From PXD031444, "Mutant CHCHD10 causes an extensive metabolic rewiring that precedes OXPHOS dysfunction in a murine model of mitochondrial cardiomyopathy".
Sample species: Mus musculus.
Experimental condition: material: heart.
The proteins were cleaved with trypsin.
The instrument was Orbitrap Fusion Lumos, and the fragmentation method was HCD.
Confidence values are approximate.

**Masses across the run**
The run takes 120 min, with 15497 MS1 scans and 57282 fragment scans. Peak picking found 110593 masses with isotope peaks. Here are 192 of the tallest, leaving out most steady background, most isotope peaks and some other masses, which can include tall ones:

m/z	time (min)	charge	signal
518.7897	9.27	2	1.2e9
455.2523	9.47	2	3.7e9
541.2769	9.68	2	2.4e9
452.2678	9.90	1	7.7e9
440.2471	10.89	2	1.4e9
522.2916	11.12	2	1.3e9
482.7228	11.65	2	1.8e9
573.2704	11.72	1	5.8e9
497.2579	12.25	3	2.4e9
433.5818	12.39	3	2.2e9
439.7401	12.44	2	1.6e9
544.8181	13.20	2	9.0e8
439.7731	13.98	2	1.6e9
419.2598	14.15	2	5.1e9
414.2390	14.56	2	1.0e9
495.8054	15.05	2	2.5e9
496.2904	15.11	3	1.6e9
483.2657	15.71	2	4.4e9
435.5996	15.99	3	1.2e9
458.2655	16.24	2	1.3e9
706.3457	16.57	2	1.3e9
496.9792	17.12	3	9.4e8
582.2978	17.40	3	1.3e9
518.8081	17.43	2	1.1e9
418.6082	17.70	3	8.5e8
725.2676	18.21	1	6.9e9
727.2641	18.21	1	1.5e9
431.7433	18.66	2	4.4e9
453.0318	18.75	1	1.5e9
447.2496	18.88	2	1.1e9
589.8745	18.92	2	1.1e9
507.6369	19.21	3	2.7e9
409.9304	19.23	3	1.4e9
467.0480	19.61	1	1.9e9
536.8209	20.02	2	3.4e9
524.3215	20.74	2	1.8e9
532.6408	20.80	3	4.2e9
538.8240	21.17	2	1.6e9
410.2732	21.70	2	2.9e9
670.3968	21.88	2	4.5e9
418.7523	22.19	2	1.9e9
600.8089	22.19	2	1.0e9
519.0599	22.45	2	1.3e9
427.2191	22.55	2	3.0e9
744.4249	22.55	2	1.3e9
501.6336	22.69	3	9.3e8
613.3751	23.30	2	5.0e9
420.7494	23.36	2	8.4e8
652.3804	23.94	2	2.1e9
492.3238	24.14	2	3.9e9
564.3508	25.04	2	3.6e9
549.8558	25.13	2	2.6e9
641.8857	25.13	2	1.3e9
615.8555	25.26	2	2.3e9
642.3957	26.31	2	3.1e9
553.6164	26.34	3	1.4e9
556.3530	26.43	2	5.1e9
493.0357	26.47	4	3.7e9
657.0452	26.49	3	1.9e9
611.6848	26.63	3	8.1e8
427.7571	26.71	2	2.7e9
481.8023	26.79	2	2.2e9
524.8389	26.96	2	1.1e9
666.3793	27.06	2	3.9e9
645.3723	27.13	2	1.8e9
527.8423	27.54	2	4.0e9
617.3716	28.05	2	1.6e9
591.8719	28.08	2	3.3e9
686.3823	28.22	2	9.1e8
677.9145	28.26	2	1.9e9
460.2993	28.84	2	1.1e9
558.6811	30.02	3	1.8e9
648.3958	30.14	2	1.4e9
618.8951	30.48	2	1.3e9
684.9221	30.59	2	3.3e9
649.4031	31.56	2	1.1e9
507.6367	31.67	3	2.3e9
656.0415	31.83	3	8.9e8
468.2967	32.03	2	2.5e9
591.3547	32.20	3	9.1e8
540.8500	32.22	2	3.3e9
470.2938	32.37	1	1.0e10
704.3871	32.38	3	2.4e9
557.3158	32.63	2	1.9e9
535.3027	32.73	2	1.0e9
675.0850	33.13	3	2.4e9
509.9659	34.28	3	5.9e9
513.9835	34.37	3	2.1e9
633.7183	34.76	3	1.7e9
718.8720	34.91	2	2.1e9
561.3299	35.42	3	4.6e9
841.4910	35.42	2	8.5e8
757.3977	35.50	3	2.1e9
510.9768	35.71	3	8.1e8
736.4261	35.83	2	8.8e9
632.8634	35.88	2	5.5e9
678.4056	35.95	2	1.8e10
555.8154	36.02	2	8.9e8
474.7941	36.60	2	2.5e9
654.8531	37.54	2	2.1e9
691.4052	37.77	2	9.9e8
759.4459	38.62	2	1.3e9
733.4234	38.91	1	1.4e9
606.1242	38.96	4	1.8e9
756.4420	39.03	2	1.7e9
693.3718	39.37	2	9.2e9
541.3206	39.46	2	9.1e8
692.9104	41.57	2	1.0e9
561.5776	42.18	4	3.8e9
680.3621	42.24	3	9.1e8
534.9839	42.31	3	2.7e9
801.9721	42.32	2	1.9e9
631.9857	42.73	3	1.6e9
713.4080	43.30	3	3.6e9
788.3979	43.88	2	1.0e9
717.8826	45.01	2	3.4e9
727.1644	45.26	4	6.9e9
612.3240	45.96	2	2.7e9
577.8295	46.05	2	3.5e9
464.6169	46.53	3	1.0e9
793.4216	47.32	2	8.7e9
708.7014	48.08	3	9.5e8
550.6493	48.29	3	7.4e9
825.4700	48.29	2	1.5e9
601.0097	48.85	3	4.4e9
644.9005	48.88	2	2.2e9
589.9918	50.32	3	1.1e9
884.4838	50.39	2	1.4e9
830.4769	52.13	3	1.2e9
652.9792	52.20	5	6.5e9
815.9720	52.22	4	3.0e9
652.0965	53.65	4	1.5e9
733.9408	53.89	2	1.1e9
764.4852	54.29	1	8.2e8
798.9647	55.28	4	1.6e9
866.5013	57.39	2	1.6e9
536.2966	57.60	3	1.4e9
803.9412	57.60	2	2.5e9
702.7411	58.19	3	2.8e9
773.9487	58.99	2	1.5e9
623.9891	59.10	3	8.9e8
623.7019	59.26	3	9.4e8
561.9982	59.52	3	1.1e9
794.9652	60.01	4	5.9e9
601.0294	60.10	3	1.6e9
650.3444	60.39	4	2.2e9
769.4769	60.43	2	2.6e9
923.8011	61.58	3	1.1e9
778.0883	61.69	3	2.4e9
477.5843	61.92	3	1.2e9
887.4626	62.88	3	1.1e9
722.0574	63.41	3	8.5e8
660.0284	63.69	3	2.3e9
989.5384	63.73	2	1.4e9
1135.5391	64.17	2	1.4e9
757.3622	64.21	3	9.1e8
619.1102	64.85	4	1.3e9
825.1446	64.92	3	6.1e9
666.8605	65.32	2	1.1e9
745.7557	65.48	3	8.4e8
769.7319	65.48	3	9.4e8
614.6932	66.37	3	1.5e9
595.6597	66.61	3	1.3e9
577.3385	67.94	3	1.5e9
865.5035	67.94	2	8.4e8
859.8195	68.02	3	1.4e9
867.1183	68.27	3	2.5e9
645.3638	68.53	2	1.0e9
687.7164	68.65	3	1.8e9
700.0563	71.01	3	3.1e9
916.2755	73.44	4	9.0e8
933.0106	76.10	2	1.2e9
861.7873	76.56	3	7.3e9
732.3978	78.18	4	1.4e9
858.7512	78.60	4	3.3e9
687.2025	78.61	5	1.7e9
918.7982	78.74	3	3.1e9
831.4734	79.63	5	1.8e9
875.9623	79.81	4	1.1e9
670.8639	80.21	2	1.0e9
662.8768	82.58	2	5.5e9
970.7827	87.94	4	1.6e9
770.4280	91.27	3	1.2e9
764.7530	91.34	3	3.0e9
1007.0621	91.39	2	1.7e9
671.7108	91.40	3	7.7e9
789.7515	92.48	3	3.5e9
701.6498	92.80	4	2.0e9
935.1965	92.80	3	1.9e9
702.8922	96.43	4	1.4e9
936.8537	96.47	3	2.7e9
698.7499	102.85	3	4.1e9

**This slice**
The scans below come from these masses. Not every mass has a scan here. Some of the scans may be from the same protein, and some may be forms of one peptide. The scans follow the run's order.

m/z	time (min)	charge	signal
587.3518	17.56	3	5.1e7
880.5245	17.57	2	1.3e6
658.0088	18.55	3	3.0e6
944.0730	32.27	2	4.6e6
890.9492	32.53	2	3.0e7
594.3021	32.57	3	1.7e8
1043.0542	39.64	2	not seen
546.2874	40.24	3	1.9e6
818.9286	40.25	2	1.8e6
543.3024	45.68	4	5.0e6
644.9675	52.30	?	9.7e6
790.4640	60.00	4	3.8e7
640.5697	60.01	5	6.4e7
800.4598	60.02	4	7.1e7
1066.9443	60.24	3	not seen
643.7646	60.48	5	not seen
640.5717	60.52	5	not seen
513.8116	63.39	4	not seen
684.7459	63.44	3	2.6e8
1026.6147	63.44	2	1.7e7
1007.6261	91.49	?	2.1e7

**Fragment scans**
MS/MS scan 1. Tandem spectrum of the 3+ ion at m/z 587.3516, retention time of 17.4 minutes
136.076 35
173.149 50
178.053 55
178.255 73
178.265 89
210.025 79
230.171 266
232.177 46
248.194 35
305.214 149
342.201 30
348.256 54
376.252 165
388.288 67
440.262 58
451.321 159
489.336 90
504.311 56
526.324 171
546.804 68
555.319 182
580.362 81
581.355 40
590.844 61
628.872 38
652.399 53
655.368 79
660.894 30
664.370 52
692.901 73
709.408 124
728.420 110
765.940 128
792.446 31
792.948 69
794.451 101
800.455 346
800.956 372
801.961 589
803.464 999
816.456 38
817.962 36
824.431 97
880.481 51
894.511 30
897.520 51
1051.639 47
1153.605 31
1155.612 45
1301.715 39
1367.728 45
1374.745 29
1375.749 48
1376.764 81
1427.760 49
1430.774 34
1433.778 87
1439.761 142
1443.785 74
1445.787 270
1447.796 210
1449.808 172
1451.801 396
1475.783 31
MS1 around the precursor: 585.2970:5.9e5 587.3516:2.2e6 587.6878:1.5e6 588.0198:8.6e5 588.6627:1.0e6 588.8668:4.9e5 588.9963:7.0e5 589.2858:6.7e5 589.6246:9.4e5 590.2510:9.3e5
Labelled peaks:
451.32,y1+
580.36,y2+
709.41,y3+
824.43,y4+
628.87,y5++
692.90,y6++
376.25,b1+
504.31,b2+
1051.64,b4+
526.32,b4++
590.84,b5++
655.37,b6++
348.26,a1+
305.21,tag ion
Suggested sequence: [TMTpro]-AQK[TMTpro]DEEK[TMTpro], very strong
Source protein: Tropomyosin alpha-1 chain (Tpm1, P58771)

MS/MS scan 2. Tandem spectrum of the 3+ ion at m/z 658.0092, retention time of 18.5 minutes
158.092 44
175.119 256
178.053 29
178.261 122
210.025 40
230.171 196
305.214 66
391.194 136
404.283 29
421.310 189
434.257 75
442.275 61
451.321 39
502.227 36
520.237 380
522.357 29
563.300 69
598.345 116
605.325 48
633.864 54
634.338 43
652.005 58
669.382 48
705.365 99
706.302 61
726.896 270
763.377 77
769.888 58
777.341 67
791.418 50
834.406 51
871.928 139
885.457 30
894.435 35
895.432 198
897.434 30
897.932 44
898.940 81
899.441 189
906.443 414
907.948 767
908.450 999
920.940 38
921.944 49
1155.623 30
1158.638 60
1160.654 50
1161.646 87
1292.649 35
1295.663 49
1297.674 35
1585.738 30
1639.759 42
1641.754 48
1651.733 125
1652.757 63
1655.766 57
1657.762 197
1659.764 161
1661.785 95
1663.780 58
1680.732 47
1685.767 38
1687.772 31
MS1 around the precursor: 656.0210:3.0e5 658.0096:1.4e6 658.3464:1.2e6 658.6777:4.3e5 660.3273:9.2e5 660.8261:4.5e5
Labelled peaks:
175.12,y1+
391.19,y3+
520.24,y4+
706.30,y6+
777.34,y7+
605.33,y8++
705.37,y10++
769.89,y11++
434.26,b1+
563.30,b2+
634.34,b3+
763.38,b4+
598.35,b5++
633.86,b6++
669.38,b7++
726.90,b8++
791.42,b9++
158.09,y1-NH3+
502.23,y4-H2O+
652.01,prec-H2O+++
305.21,tag ion
Suggested sequence: [TMTpro]-EEAEK[TMTpro]AADESER, very strong
Source protein: Tropomyosin alpha-1 chain (Tpm1, P58771) (or a close relative)

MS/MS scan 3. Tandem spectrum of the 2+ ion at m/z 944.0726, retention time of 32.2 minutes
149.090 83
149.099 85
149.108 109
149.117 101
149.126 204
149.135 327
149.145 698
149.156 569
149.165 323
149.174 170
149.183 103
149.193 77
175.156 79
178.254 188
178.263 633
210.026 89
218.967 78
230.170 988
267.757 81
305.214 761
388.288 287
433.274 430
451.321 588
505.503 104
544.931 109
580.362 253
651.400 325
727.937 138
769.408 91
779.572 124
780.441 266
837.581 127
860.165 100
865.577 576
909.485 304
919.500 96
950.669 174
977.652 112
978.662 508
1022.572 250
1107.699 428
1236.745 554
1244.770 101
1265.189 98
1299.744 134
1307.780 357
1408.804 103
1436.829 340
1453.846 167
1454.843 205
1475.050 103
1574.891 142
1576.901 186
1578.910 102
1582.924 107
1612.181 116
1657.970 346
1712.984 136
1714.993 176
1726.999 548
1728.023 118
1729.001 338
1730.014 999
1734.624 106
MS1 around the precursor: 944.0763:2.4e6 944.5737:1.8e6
Labelled peaks:
451.32,y1+
580.36,y2+
651.40,y3+
780.44,y4+
909.49,y5+
1022.57,y6+
727.94,y7++
433.27,b1+
865.58,b2+
978.66,b3+
1107.70,b4+
1236.75,b5+
1307.78,b6+
1436.83,b7+
837.58,a2+
950.67,a3+
305.21,tag ion
Suggested sequence: [TMTpro]-QK[TMTpro]LEEAEK[TMTpro], very strong
Source protein: Tropomyosin alpha-1 chain (Tpm1, P58771) (or a close relative)

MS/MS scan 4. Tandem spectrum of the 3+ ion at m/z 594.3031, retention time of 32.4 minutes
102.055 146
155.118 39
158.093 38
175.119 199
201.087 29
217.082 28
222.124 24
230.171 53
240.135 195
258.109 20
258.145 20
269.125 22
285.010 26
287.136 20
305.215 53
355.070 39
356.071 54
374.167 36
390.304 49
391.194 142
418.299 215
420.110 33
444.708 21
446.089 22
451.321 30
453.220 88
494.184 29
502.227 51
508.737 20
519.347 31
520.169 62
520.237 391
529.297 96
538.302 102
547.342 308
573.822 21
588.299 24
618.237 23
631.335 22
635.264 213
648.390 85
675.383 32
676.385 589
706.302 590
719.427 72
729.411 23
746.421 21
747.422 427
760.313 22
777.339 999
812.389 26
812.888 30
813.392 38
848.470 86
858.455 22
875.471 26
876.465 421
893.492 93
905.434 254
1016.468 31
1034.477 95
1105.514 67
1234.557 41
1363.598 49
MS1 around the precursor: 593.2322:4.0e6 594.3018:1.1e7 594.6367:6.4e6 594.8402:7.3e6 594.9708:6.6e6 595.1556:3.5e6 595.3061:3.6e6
Compared with scan 2, this peptide measures about 191.12 Da lighter. Shared peaks include scan 2's y1+, y3+, y4+, y6+ and y7+. Moved by the same mass, divided by the ion's charge: that scan's b6++ to 538.30 (b7++ here), b7++ to 573.82 (b8++ here), b8++ to 631.34 (b9++ here).
Labelled peaks:
175.12,y1+
391.19,y3+
520.24,y4+
635.26,y5+
706.30,y6+
777.34,y7+
538.30,b7++
573.82,b8++
631.34,b9++
158.09,y1-NH3+
287.14,y2-NH3+
374.17,y3-NH3+
502.23,y4-H2O+
618.24,y5-NH3+
760.31,y7-NH3+
529.30,b7-H2O++
588.30,prec-H2O+++
201.09,int. EA
217.08,int. ES
258.11,int. AAD
102.06,immonium E
305.22,tag ion
Suggested sequence: LEEAEK[TMTpro]AADESER, very strong
Source protein: Tropomyosin alpha-1 chain (Tpm1, P58771) (or a close relative)

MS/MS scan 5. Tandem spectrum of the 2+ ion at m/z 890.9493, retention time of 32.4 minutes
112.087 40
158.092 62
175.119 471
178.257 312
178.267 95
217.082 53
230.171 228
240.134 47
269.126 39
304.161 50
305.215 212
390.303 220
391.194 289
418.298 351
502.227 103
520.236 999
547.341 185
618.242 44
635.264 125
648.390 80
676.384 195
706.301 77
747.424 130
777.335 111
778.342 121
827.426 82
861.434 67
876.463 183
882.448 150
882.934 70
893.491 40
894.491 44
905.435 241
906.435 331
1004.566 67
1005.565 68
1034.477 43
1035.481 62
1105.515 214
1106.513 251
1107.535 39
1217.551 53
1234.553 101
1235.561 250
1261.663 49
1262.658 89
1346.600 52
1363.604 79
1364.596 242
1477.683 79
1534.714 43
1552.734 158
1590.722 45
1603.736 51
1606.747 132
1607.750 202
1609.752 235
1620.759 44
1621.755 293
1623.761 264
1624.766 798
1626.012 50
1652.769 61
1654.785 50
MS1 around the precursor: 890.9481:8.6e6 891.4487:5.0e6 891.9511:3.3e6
Same neutral mass as scan 4, at another charge and at about the same time. The peaks in common include that scan's y1+, y3+, y4+, y5+, y6+ and y7+.
Labelled peaks:
175.12,y1+
304.16,y2+
391.19,y3+
520.24,y4+
635.26,y5+
706.30,y6+
777.34,y7+
1004.57,b6+
1261.66,b9+
158.09,y1-NH3+
502.23,y4-H2O+
618.24,y5-NH3+
112.09,immonium R-NH3
305.22,tag ion
1005.57,b6+ M+1
Suggested sequence: LEEAEK[TMTpro]AADESER, very strong
Source protein: Tropomyosin alpha-1 chain (Tpm1, P58771) (or a close relative)

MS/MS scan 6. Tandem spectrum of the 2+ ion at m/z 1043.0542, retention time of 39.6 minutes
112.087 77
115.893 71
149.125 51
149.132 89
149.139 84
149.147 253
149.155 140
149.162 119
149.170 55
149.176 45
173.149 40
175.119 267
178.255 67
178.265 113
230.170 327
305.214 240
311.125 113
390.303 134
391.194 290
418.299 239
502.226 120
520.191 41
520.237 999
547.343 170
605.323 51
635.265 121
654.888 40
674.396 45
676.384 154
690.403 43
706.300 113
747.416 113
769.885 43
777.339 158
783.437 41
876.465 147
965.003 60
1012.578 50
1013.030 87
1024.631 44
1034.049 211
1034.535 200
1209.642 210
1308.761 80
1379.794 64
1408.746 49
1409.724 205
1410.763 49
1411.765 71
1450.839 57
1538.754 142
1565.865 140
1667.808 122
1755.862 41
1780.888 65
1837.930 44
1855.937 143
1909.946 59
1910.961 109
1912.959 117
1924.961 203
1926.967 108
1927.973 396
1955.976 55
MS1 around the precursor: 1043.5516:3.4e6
Compared with scan 4, the neutral mass is about 304.21 Da heavier. Recurring here: that scan's y1+, y3+, y4+, y5+, y6+ and y7+. Moved by the same mass, divided by the ion's charge: that scan's b7++ to 690.40, b9++ to 783.44.
Labelled peaks:
175.12,y1+
391.19,y3+
520.24,y4+
635.27,y5+
706.30,y6+
777.34,y7+
1209.64,y8+
605.32,y8++
1409.72,y10+
1538.75,y11+
769.89,y11++
1667.81,y12+
418.30,b1+
547.34,b2+
676.38,b3+
747.42,b4+
876.47,b5+
1308.76,b6+
654.89,b6++
1379.79,b7+
690.40,b7++
1450.84,b8+
1565.87,b9+
783.44,b9++
502.23,y4-H2O+
390.30,a1+
1034.05,prec-H2O++
1034.54,prec-NH3++
112.09,immonium R-NH3
305.21,tag ion
Suggested sequence: [TMTpro]-LEEAEK[TMTpro]AADESER, very strong
Source protein: Tropomyosin alpha-1 chain (Tpm1, P58771) (or a close relative)

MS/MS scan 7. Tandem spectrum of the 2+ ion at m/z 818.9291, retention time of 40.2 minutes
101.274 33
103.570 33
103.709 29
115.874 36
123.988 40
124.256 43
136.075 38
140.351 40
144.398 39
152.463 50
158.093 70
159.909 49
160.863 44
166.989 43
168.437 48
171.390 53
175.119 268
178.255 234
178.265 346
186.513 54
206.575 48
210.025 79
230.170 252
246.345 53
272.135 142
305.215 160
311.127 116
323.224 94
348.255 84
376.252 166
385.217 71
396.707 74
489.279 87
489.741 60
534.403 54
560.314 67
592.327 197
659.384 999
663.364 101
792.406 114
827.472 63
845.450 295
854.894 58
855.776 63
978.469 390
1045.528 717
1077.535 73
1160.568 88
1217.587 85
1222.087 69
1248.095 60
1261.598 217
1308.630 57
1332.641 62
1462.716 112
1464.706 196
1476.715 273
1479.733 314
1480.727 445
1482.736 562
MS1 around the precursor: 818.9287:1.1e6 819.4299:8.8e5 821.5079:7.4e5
Labelled peaks:
175.12,y1+
489.28,y4+
560.31,y5+
659.38,y6+
845.45,y8+
1045.53,y10+
1160.57,y11+
1261.60,y12+
376.25,b1+
592.33,b3+
663.36,b4+
792.41,b5+
978.47,b7+
1077.54,b8+
158.09,y1-NH3+
272.14,y2-NH3+
385.22,y3-NH3+
1217.59,b10-H2O+
348.26,a1+
305.22,tag ion
Suggested sequence: [TMTpro]-ATDAEADVASLNR, very strong
Source protein: Tropomyosin alpha-1 chain (Tpm1, P58771) (or a close relative)

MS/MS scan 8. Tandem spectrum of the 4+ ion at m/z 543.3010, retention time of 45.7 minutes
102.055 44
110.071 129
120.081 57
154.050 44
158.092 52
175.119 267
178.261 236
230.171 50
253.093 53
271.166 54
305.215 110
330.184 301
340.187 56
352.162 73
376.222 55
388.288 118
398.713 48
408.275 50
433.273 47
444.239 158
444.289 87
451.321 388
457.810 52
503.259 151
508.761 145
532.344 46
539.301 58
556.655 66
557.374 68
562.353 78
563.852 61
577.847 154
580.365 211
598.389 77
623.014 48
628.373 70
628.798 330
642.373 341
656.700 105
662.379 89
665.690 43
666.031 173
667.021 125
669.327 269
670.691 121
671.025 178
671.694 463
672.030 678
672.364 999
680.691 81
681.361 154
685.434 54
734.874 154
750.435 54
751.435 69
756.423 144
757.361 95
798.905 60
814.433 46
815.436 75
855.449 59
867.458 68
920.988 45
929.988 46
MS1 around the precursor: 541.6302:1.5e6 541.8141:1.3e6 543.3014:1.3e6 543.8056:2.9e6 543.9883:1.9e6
Labelled peaks:
175.12,y1+
503.26,y4+
330.18,y5++
444.24,y7++
508.76,y8++
628.80,y10++
734.87,y12++
798.91,y13++
855.45,y14++
408.28,b4++
457.81,b5++
577.85,b7++
642.37,b8++
756.42,b10++
556.66,b11+++
623.01,b13+++
666.03,b14+++
158.09,y1-NH3+
757.36,y6-NH3+
669.33,y11-H2O++
557.37,b2-NH3+
685.43,b3-NH3+
102.06,immonium E
305.22,tag ion
Suggested sequence: [TMTpro]-RIQLVE[Dehydrated]EELDRAQER, weak; [TMTpro]-RIQLVEE[Dehydrated]ELDRAQER, weak
Localization is not certain.
Source protein: Tropomyosin alpha-1 chain (Tpm1, P58771) (or a close relative)

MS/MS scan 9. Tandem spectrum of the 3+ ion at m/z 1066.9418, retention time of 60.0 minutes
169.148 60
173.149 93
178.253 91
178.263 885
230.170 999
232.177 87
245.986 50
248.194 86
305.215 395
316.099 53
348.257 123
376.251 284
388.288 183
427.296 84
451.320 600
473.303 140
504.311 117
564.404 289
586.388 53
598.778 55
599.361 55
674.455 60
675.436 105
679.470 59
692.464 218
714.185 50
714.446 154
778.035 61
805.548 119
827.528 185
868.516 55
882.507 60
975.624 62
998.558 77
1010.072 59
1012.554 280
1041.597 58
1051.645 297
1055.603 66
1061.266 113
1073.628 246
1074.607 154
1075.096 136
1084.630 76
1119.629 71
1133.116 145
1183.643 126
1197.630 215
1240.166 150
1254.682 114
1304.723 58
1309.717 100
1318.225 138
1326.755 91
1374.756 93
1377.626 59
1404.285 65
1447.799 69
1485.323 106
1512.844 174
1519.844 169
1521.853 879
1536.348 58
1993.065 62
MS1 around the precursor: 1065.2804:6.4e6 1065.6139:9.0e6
Relative to scan 1, the neutral mass is about 1438.77 Da heavier. Shared peaks include that scan's b1+, b2+, b4+ and y1+. Moved by the same mass, divided by the ion's charge: scan 1's b6++ to 1374.76 (b15++ here).
Labelled peaks:
451.32,y1+
564.40,y2+
692.46,y3+
805.55,y4+
1326.76,y8+
1010.07,y11++
1074.61,y12++
376.25,b1+
504.31,b2+
1051.65,b4+
1309.72,b6+
1012.55,b9++
1133.12,b11++
1197.63,b12++
1318.23,b14++
1374.76,b15++
674.46,y3-H2O+
675.44,y3-NH3+
348.26,a1+
1061.27,prec-NH3+++
305.22,tag ion
Suggested sequence: [TMTpro]-AQK[TMTpro]DEEK[TMTpro]MEIQEIQLK[TMTpro] + a sodium ion in place of a proton (+21.982 Da) (site open), strong
Source protein: Tropomyosin alpha-1 chain (Tpm1, P58771)

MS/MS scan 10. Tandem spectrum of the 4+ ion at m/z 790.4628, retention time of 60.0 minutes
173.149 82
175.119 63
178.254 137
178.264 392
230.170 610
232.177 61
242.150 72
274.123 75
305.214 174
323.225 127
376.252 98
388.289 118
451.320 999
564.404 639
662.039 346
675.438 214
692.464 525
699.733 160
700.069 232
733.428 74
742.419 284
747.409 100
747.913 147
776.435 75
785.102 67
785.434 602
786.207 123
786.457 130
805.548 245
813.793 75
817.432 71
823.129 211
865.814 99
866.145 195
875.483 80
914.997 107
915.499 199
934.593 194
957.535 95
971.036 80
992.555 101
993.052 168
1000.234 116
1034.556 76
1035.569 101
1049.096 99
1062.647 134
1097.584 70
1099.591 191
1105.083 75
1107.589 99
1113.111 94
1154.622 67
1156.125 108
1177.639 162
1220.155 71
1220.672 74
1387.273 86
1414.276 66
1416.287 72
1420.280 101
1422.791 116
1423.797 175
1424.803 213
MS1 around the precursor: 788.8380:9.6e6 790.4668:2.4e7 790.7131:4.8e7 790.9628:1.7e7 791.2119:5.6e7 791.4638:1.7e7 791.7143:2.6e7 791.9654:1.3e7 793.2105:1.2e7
Labelled peaks:
451.32,y1+
564.40,y2+
692.46,y3+
805.55,y4+
934.59,y5+
1062.65,y6+
376.25,b1+
992.56,b9++
662.04,b9+++
1049.10,b10++
699.73,b10+++
742.42,b11+++
1177.64,b12++
785.43,b12+++
823.13,b13+++
865.81,b14+++
675.44,y3-NH3+
786.21,prec-NH3++++
242.15,int. IQ
305.21,tag ion
700.07,b10+++ M+1
786.46,prec-NH3++++ M+1
866.15,b14+++ M+1
993.05,b9++ M+1
Suggested sequence: [TMTpro]-AQK[TMTpro]D[Dehydrated]EEK[TMTpro]MEIQEIQLK[TMTpro], very weak; [TMTpro]-AQK[TMTpro]DE[Dehydrated]EK[TMTpro]MEIQEIQLK[TMTpro], very weak; [TMTpro]-AQK[TMTpro]DEE[Dehydrated]K[TMTpro]MEIQEIQLK[TMTpro], very weak; [TMTpro]-AQK[TMTpro]DEEK[TMTpro]ME[Dehydrated]IQEIQLK[TMTpro], very weak
Localization is not certain.
Source protein: Tropomyosin alpha-1 chain (Tpm1, P58771)

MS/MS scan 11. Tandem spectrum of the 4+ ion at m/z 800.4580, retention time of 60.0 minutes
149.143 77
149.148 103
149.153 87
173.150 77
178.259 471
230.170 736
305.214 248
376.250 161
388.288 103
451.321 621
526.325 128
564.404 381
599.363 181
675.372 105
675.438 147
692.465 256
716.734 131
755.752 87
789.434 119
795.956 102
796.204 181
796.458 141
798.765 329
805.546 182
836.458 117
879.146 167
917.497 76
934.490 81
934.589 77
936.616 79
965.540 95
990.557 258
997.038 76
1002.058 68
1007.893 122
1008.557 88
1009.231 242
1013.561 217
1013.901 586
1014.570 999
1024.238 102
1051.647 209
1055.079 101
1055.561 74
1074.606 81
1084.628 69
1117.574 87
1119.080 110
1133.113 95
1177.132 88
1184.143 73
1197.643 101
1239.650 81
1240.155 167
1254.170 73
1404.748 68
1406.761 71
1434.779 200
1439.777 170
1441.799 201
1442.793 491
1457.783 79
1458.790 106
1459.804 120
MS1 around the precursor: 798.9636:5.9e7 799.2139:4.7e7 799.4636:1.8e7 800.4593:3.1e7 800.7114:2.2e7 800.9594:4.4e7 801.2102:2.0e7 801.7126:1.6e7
The same neutral mass as scan 9, at another charge and at about the same time. The peaks in common include that scan's b4+, b11++, b12++, y1+, y2+, y3+, y4+ and y12++.
Labelled peaks:
451.32,y1+
564.40,y2+
692.47,y3+
805.55,y4+
934.59,y5+
1457.78,y9+
1074.61,y12++
716.73,y12+++
376.25,b1+
936.62,b3+
1051.65,b4+
526.33,b4++
675.37,b9+++
1133.11,b11++
755.75,b11+++
1197.64,b12++
798.77,b12+++
1254.17,b13++
836.46,b13+++
879.15,b14+++
675.44,y3-NH3+
1439.78,y9-H2O+
795.96,prec-H2O++++
796.20,prec-NH3++++
305.21,tag ion
796.46,prec-NH3++++ M+1
1458.79,y9+ M+1
1459.80,y9+ M+2
Suggested sequence: [TMTpro]-AQK[TMTpro]DEEK[TMTpro]MEIQEIQLK[TMTpro] with a sodium ion in place of a proton (+21.982 Da) (unlocalised), strong
Source protein: Tropomyosin alpha-1 chain (Tpm1, P58771)

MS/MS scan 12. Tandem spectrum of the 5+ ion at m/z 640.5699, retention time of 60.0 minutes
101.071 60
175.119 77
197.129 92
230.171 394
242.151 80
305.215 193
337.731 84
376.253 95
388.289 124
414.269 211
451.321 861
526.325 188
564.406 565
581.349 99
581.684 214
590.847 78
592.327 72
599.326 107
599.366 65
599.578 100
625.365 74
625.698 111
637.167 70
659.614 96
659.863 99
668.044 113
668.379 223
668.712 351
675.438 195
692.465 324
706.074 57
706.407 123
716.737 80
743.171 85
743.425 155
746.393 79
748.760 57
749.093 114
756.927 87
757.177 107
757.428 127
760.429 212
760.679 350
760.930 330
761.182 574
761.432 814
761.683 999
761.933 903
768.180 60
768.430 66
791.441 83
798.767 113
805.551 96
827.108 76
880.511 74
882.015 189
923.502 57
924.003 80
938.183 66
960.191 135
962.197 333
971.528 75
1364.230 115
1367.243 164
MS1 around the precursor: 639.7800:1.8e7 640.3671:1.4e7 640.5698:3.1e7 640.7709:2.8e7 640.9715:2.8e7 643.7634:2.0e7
The same neutral mass as scan 9, in a different charge state and at about the same time. A modification may sit on another residue here, which would move the fragments between the two sites. Recurring here: that scan's b1+, y1+, y2+, y3+ and y4+.
Labelled peaks:
451.32,y1+
564.41,y2+
692.47,y3+
805.55,y4+
599.37,y7++
716.74,y12+++
376.25,b1+
526.33,b4++
590.85,b5++
581.35,b7+++
668.04,b9+++
798.77,b12+++
675.44,y3-NH3+
637.17,prec-NH3^5
101.07,immonium Q
305.22,tag ion
668.38,b9+++ M+1
668.71,b9+++ M+2
Suggested sequence: [TMTpro]-AQK[TMTpro]DEEK[TMTpro]MEIQEIQLK[TMTpro] with a sodium ion in place of a proton (+21.982 Da); the site is not settled, strong
Source protein: Tropomyosin alpha-1 chain (Tpm1, P58771)

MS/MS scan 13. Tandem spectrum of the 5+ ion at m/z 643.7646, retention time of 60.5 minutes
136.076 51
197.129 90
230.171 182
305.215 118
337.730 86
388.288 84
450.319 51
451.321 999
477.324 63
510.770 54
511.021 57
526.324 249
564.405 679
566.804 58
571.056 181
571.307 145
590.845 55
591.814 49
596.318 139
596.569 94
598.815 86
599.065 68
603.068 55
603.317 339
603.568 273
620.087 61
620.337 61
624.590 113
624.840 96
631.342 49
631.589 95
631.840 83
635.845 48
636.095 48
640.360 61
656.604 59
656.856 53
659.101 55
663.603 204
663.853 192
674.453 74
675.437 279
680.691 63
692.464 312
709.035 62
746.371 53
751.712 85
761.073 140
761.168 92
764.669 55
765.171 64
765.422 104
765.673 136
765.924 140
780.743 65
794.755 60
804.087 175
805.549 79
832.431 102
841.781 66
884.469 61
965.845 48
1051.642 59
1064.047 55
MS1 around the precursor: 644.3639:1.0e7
Labelled peaks: -
Suggested sequence: unidentified

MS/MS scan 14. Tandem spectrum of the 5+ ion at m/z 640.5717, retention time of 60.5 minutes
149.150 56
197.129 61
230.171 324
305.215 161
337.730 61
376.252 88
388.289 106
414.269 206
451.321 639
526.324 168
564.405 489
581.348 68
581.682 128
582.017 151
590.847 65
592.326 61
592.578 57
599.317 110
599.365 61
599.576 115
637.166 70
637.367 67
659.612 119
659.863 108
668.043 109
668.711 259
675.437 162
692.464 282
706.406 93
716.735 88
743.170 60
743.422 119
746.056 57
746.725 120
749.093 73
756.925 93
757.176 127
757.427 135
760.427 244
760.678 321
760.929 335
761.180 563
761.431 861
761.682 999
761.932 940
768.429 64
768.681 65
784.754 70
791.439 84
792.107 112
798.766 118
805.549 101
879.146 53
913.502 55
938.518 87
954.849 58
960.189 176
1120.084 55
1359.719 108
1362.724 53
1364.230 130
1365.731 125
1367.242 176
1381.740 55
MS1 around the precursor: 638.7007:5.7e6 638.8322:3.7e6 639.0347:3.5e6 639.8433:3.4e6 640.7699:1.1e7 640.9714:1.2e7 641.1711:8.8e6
Same precursor as scan 12. Recurring here: scan 12's b9+++, b12+++, y1+, y2+, y3+, y4+, y7++ and y12+++.
Labelled peaks:
451.32,y1+
564.41,y2+
692.46,y3+
805.55,y4+
599.37,y7++
716.74,y12+++
376.25,b1+
526.32,b4++
590.85,b5++
581.35,b7+++
668.04,b9+++
798.77,b12+++
879.15,b14+++
675.44,y3-NH3+
637.17,prec-NH3^5
305.22,tag ion
581.68,b7+++ M+1
582.02,b7+++ M+2
637.37,prec-NH3^5 M+1
Suggested sequence: [TMTpro]-AQK[TMTpro]DEEK[TMTpro]MEIQEIQLK[TMTpro] + a sodium ion in place of a proton (+21.982 Da) (site open), strong
Source protein: Tropomyosin alpha-1 chain (Tpm1, P58771)

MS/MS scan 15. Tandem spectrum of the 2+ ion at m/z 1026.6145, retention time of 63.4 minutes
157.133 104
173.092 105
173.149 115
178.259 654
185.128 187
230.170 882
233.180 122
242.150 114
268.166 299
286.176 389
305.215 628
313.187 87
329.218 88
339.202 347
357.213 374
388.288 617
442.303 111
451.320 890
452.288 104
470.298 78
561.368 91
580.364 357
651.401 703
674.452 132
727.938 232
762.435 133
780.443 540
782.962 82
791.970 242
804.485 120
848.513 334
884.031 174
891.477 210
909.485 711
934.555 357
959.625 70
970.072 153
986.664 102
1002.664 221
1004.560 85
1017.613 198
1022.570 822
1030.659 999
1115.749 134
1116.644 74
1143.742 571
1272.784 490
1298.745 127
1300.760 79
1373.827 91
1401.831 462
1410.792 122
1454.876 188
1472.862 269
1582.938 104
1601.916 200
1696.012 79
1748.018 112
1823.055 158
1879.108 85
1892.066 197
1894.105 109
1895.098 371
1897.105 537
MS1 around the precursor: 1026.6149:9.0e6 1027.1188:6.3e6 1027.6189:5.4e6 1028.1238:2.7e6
Against scan 3, this peptide measures about 165.08 Da heavier. Recurring here: scan 3's y1+, y2+, y3+, y4+, y5+, y6+ and y7++. Shifted by that mass: scan 3's b2+ to 1030.66 (b7+ here), b3+ to 1143.74 (b8+ here), b4+ to 1272.78 (b9+ here), b5+ to 1401.83 (b10+ here), b6+ to 1472.86 (b11+ here).
Labelled peaks:
451.32,y1+
580.36,y2+
651.40,y3+
780.44,y4+
909.49,y5+
1022.57,y6+
1454.88,y7+
727.94,y7++
1582.94,y8+
791.97,y8++
1696.01,y9+
848.51,y9++
884.03,y10++
934.56,y11++
970.07,y12++
185.13,b2+
286.18,b3+
357.21,b4+
470.30,b5+
1030.66,b7+
1143.74,b8+
1272.78,b9+
1401.83,b10+
1472.86,b11+
1601.92,b12+
762.44,y4-H2O+
891.48,y5-H2O+
1004.56,y6-H2O+
782.96,y8-H2O++
268.17,b3-H2O+
339.20,b4-H2O+
452.29,b5-H2O+
157.13,a2+
329.22,a4+
442.30,a5+
1002.66,a7+
1115.75,a8+
1373.83,a10+
1017.61,prec-H2O++
173.09,int. AT
242.15,int. LQ
313.19,int. ALQ
561.37,int. QK[TMTpro]
674.45,int. LQK[TMTpro]
804.49,int. K[TMTpro]LEE
305.22,tag ion
Suggested sequence: LATALQK[TMTpro]LEEAEK[TMTpro], very strong
Source protein: Tropomyosin alpha-1 chain (Tpm1, P58771) (or a close relative)

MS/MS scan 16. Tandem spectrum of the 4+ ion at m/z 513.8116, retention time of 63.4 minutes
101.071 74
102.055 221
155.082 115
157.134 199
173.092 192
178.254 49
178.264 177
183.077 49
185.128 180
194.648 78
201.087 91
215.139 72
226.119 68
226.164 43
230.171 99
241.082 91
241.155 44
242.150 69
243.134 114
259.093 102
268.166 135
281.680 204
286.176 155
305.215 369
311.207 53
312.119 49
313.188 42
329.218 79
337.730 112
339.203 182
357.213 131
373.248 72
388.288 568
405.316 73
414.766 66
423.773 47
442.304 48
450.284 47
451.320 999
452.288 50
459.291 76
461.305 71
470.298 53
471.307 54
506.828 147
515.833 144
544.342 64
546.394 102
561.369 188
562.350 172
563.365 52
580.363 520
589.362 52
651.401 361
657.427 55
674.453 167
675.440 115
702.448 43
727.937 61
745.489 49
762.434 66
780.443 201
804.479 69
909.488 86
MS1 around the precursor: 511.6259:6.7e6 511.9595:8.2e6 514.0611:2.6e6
The same neutral mass as scan 15, at another charge and at about the same time. Recurring here: scan 15's b4+, b5+, y1+, y2+, y3+, y4+, y5+ and y7++.
Labelled peaks:
451.32,y1+
226.16,y1++
580.36,y2+
651.40,y3+
780.44,y4+
909.49,y5+
727.94,y7++
185.13,b2+
286.18,b3+
357.21,b4+
470.30,b5+
515.83,b7++
562.35,y2-H2O+
281.68,y2-H2O++
762.43,y4-H2O+
268.17,b3-H2O+
339.20,b4-H2O+
452.29,b5-H2O+
506.83,b7-H2O++
563.37,b8-H2O++
157.13,a2+
329.22,a4+
442.30,a5+
155.08,int. AT-H2O
173.09,int. AT
183.08,int. EA-H2O
201.09,int. EA
215.14,int. LE-CO
241.08,int. EE-H2O
242.15,int. LQ
243.13,int. LE
259.09,int. EE
313.19,int. ALQ
546.39,int. K[TMTpro]L
561.37,int. QK[TMTpro]
657.43,int. K[TMTpro]LE-H2O
674.45,int. LQK[TMTpro]
675.44,int. K[TMTpro]LE
745.49,int. ALQK[TMTpro]
804.48,int. K[TMTpro]LEE
101.07,immonium Q
102.06,immonium E
305.22,tag ion
Suggested sequence: LATALQK[TMTpro]LEEAEK[TMTpro], very strong
Source protein: Tropomyosin alpha-1 chain (Tpm1, P58771) (or a close relative)

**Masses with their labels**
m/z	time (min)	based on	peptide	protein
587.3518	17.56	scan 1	[TMTpro]-AQK[TMTpro]DEEK[TMTpro]	Tpm1
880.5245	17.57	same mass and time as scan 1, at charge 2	[TMTpro]-AQK[TMTpro]DEEK[TMTpro]	Tpm1
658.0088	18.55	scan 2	[TMTpro]-EEAEK[TMTpro]AADESER	Tpm1 (or a close relative)
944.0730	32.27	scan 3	[TMTpro]-QK[TMTpro]LEEAEK[TMTpro]	Tpm1 (or a close relative)
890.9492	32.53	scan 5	LEEAEK[TMTpro]AADESER	Tpm1 (or a close relative)
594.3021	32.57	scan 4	LEEAEK[TMTpro]AADESER	Tpm1 (or a close relative)
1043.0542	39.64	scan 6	[TMTpro]-LEEAEK[TMTpro]AADESER	Tpm1 (or a close relative)
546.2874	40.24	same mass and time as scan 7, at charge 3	[TMTpro]-ATDAEADVASLNR	Tpm1 (or a close relative)
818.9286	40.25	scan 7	[TMTpro]-ATDAEADVASLNR	Tpm1 (or a close relative)
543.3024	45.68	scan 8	[TMTpro]-RIQLVE[Dehydrated]EELDRAQER (site uncertain)	Tpm1 (or a close relative)
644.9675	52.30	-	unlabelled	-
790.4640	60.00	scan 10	[TMTpro]-AQK[TMTpro]D[Dehydrated]EEK[TMTpro]MEIQEIQLK[TMTpro] (site uncertain)	Tpm1
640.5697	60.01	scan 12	[TMTpro]-AQK[TMTpro]DEEK[TMTpro]MEIQEIQLK[TMTpro] with a sodium ion in place of a proton (+21.982 Da); the site is not settled	Tpm1
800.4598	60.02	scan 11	[TMTpro]-AQK[TMTpro]DEEK[TMTpro]MEIQEIQLK[TMTpro] plus a sodium ion in place of a proton (+21.982 Da), site not determined	Tpm1
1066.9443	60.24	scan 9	[TMTpro]-AQK[TMTpro]DEEK[TMTpro]MEIQEIQLK[TMTpro] with a sodium ion in place of a proton (+21.982 Da) (unlocalised)	Tpm1
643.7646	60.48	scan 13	unlabelled	-
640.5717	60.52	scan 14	[TMTpro]-AQK[TMTpro]DEEK[TMTpro]MEIQEIQLK[TMTpro] with a sodium ion in place of a proton (+21.982 Da); the site is not settled	Tpm1
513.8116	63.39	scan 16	LATALQK[TMTpro]LEEAEK[TMTpro]	Tpm1 (or a close relative)
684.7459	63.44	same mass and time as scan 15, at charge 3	LATALQK[TMTpro]LEEAEK[TMTpro]	Tpm1 (or a close relative)
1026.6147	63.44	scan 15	LATALQK[TMTpro]LEEAEK[TMTpro]	Tpm1 (or a close relative)
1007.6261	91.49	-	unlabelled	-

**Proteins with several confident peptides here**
- Scans 1, 2, 3, 4, 5, 6, 7, 8, 9, 10, 11, 12, 14, 15 and 16: 8 peptides of Tropomyosin alpha-1 chain (Tpm1, P58771). These scans cover residues 78-125 and 134-149 of its 284 residues. 6 of the peptides could also come from a close relative.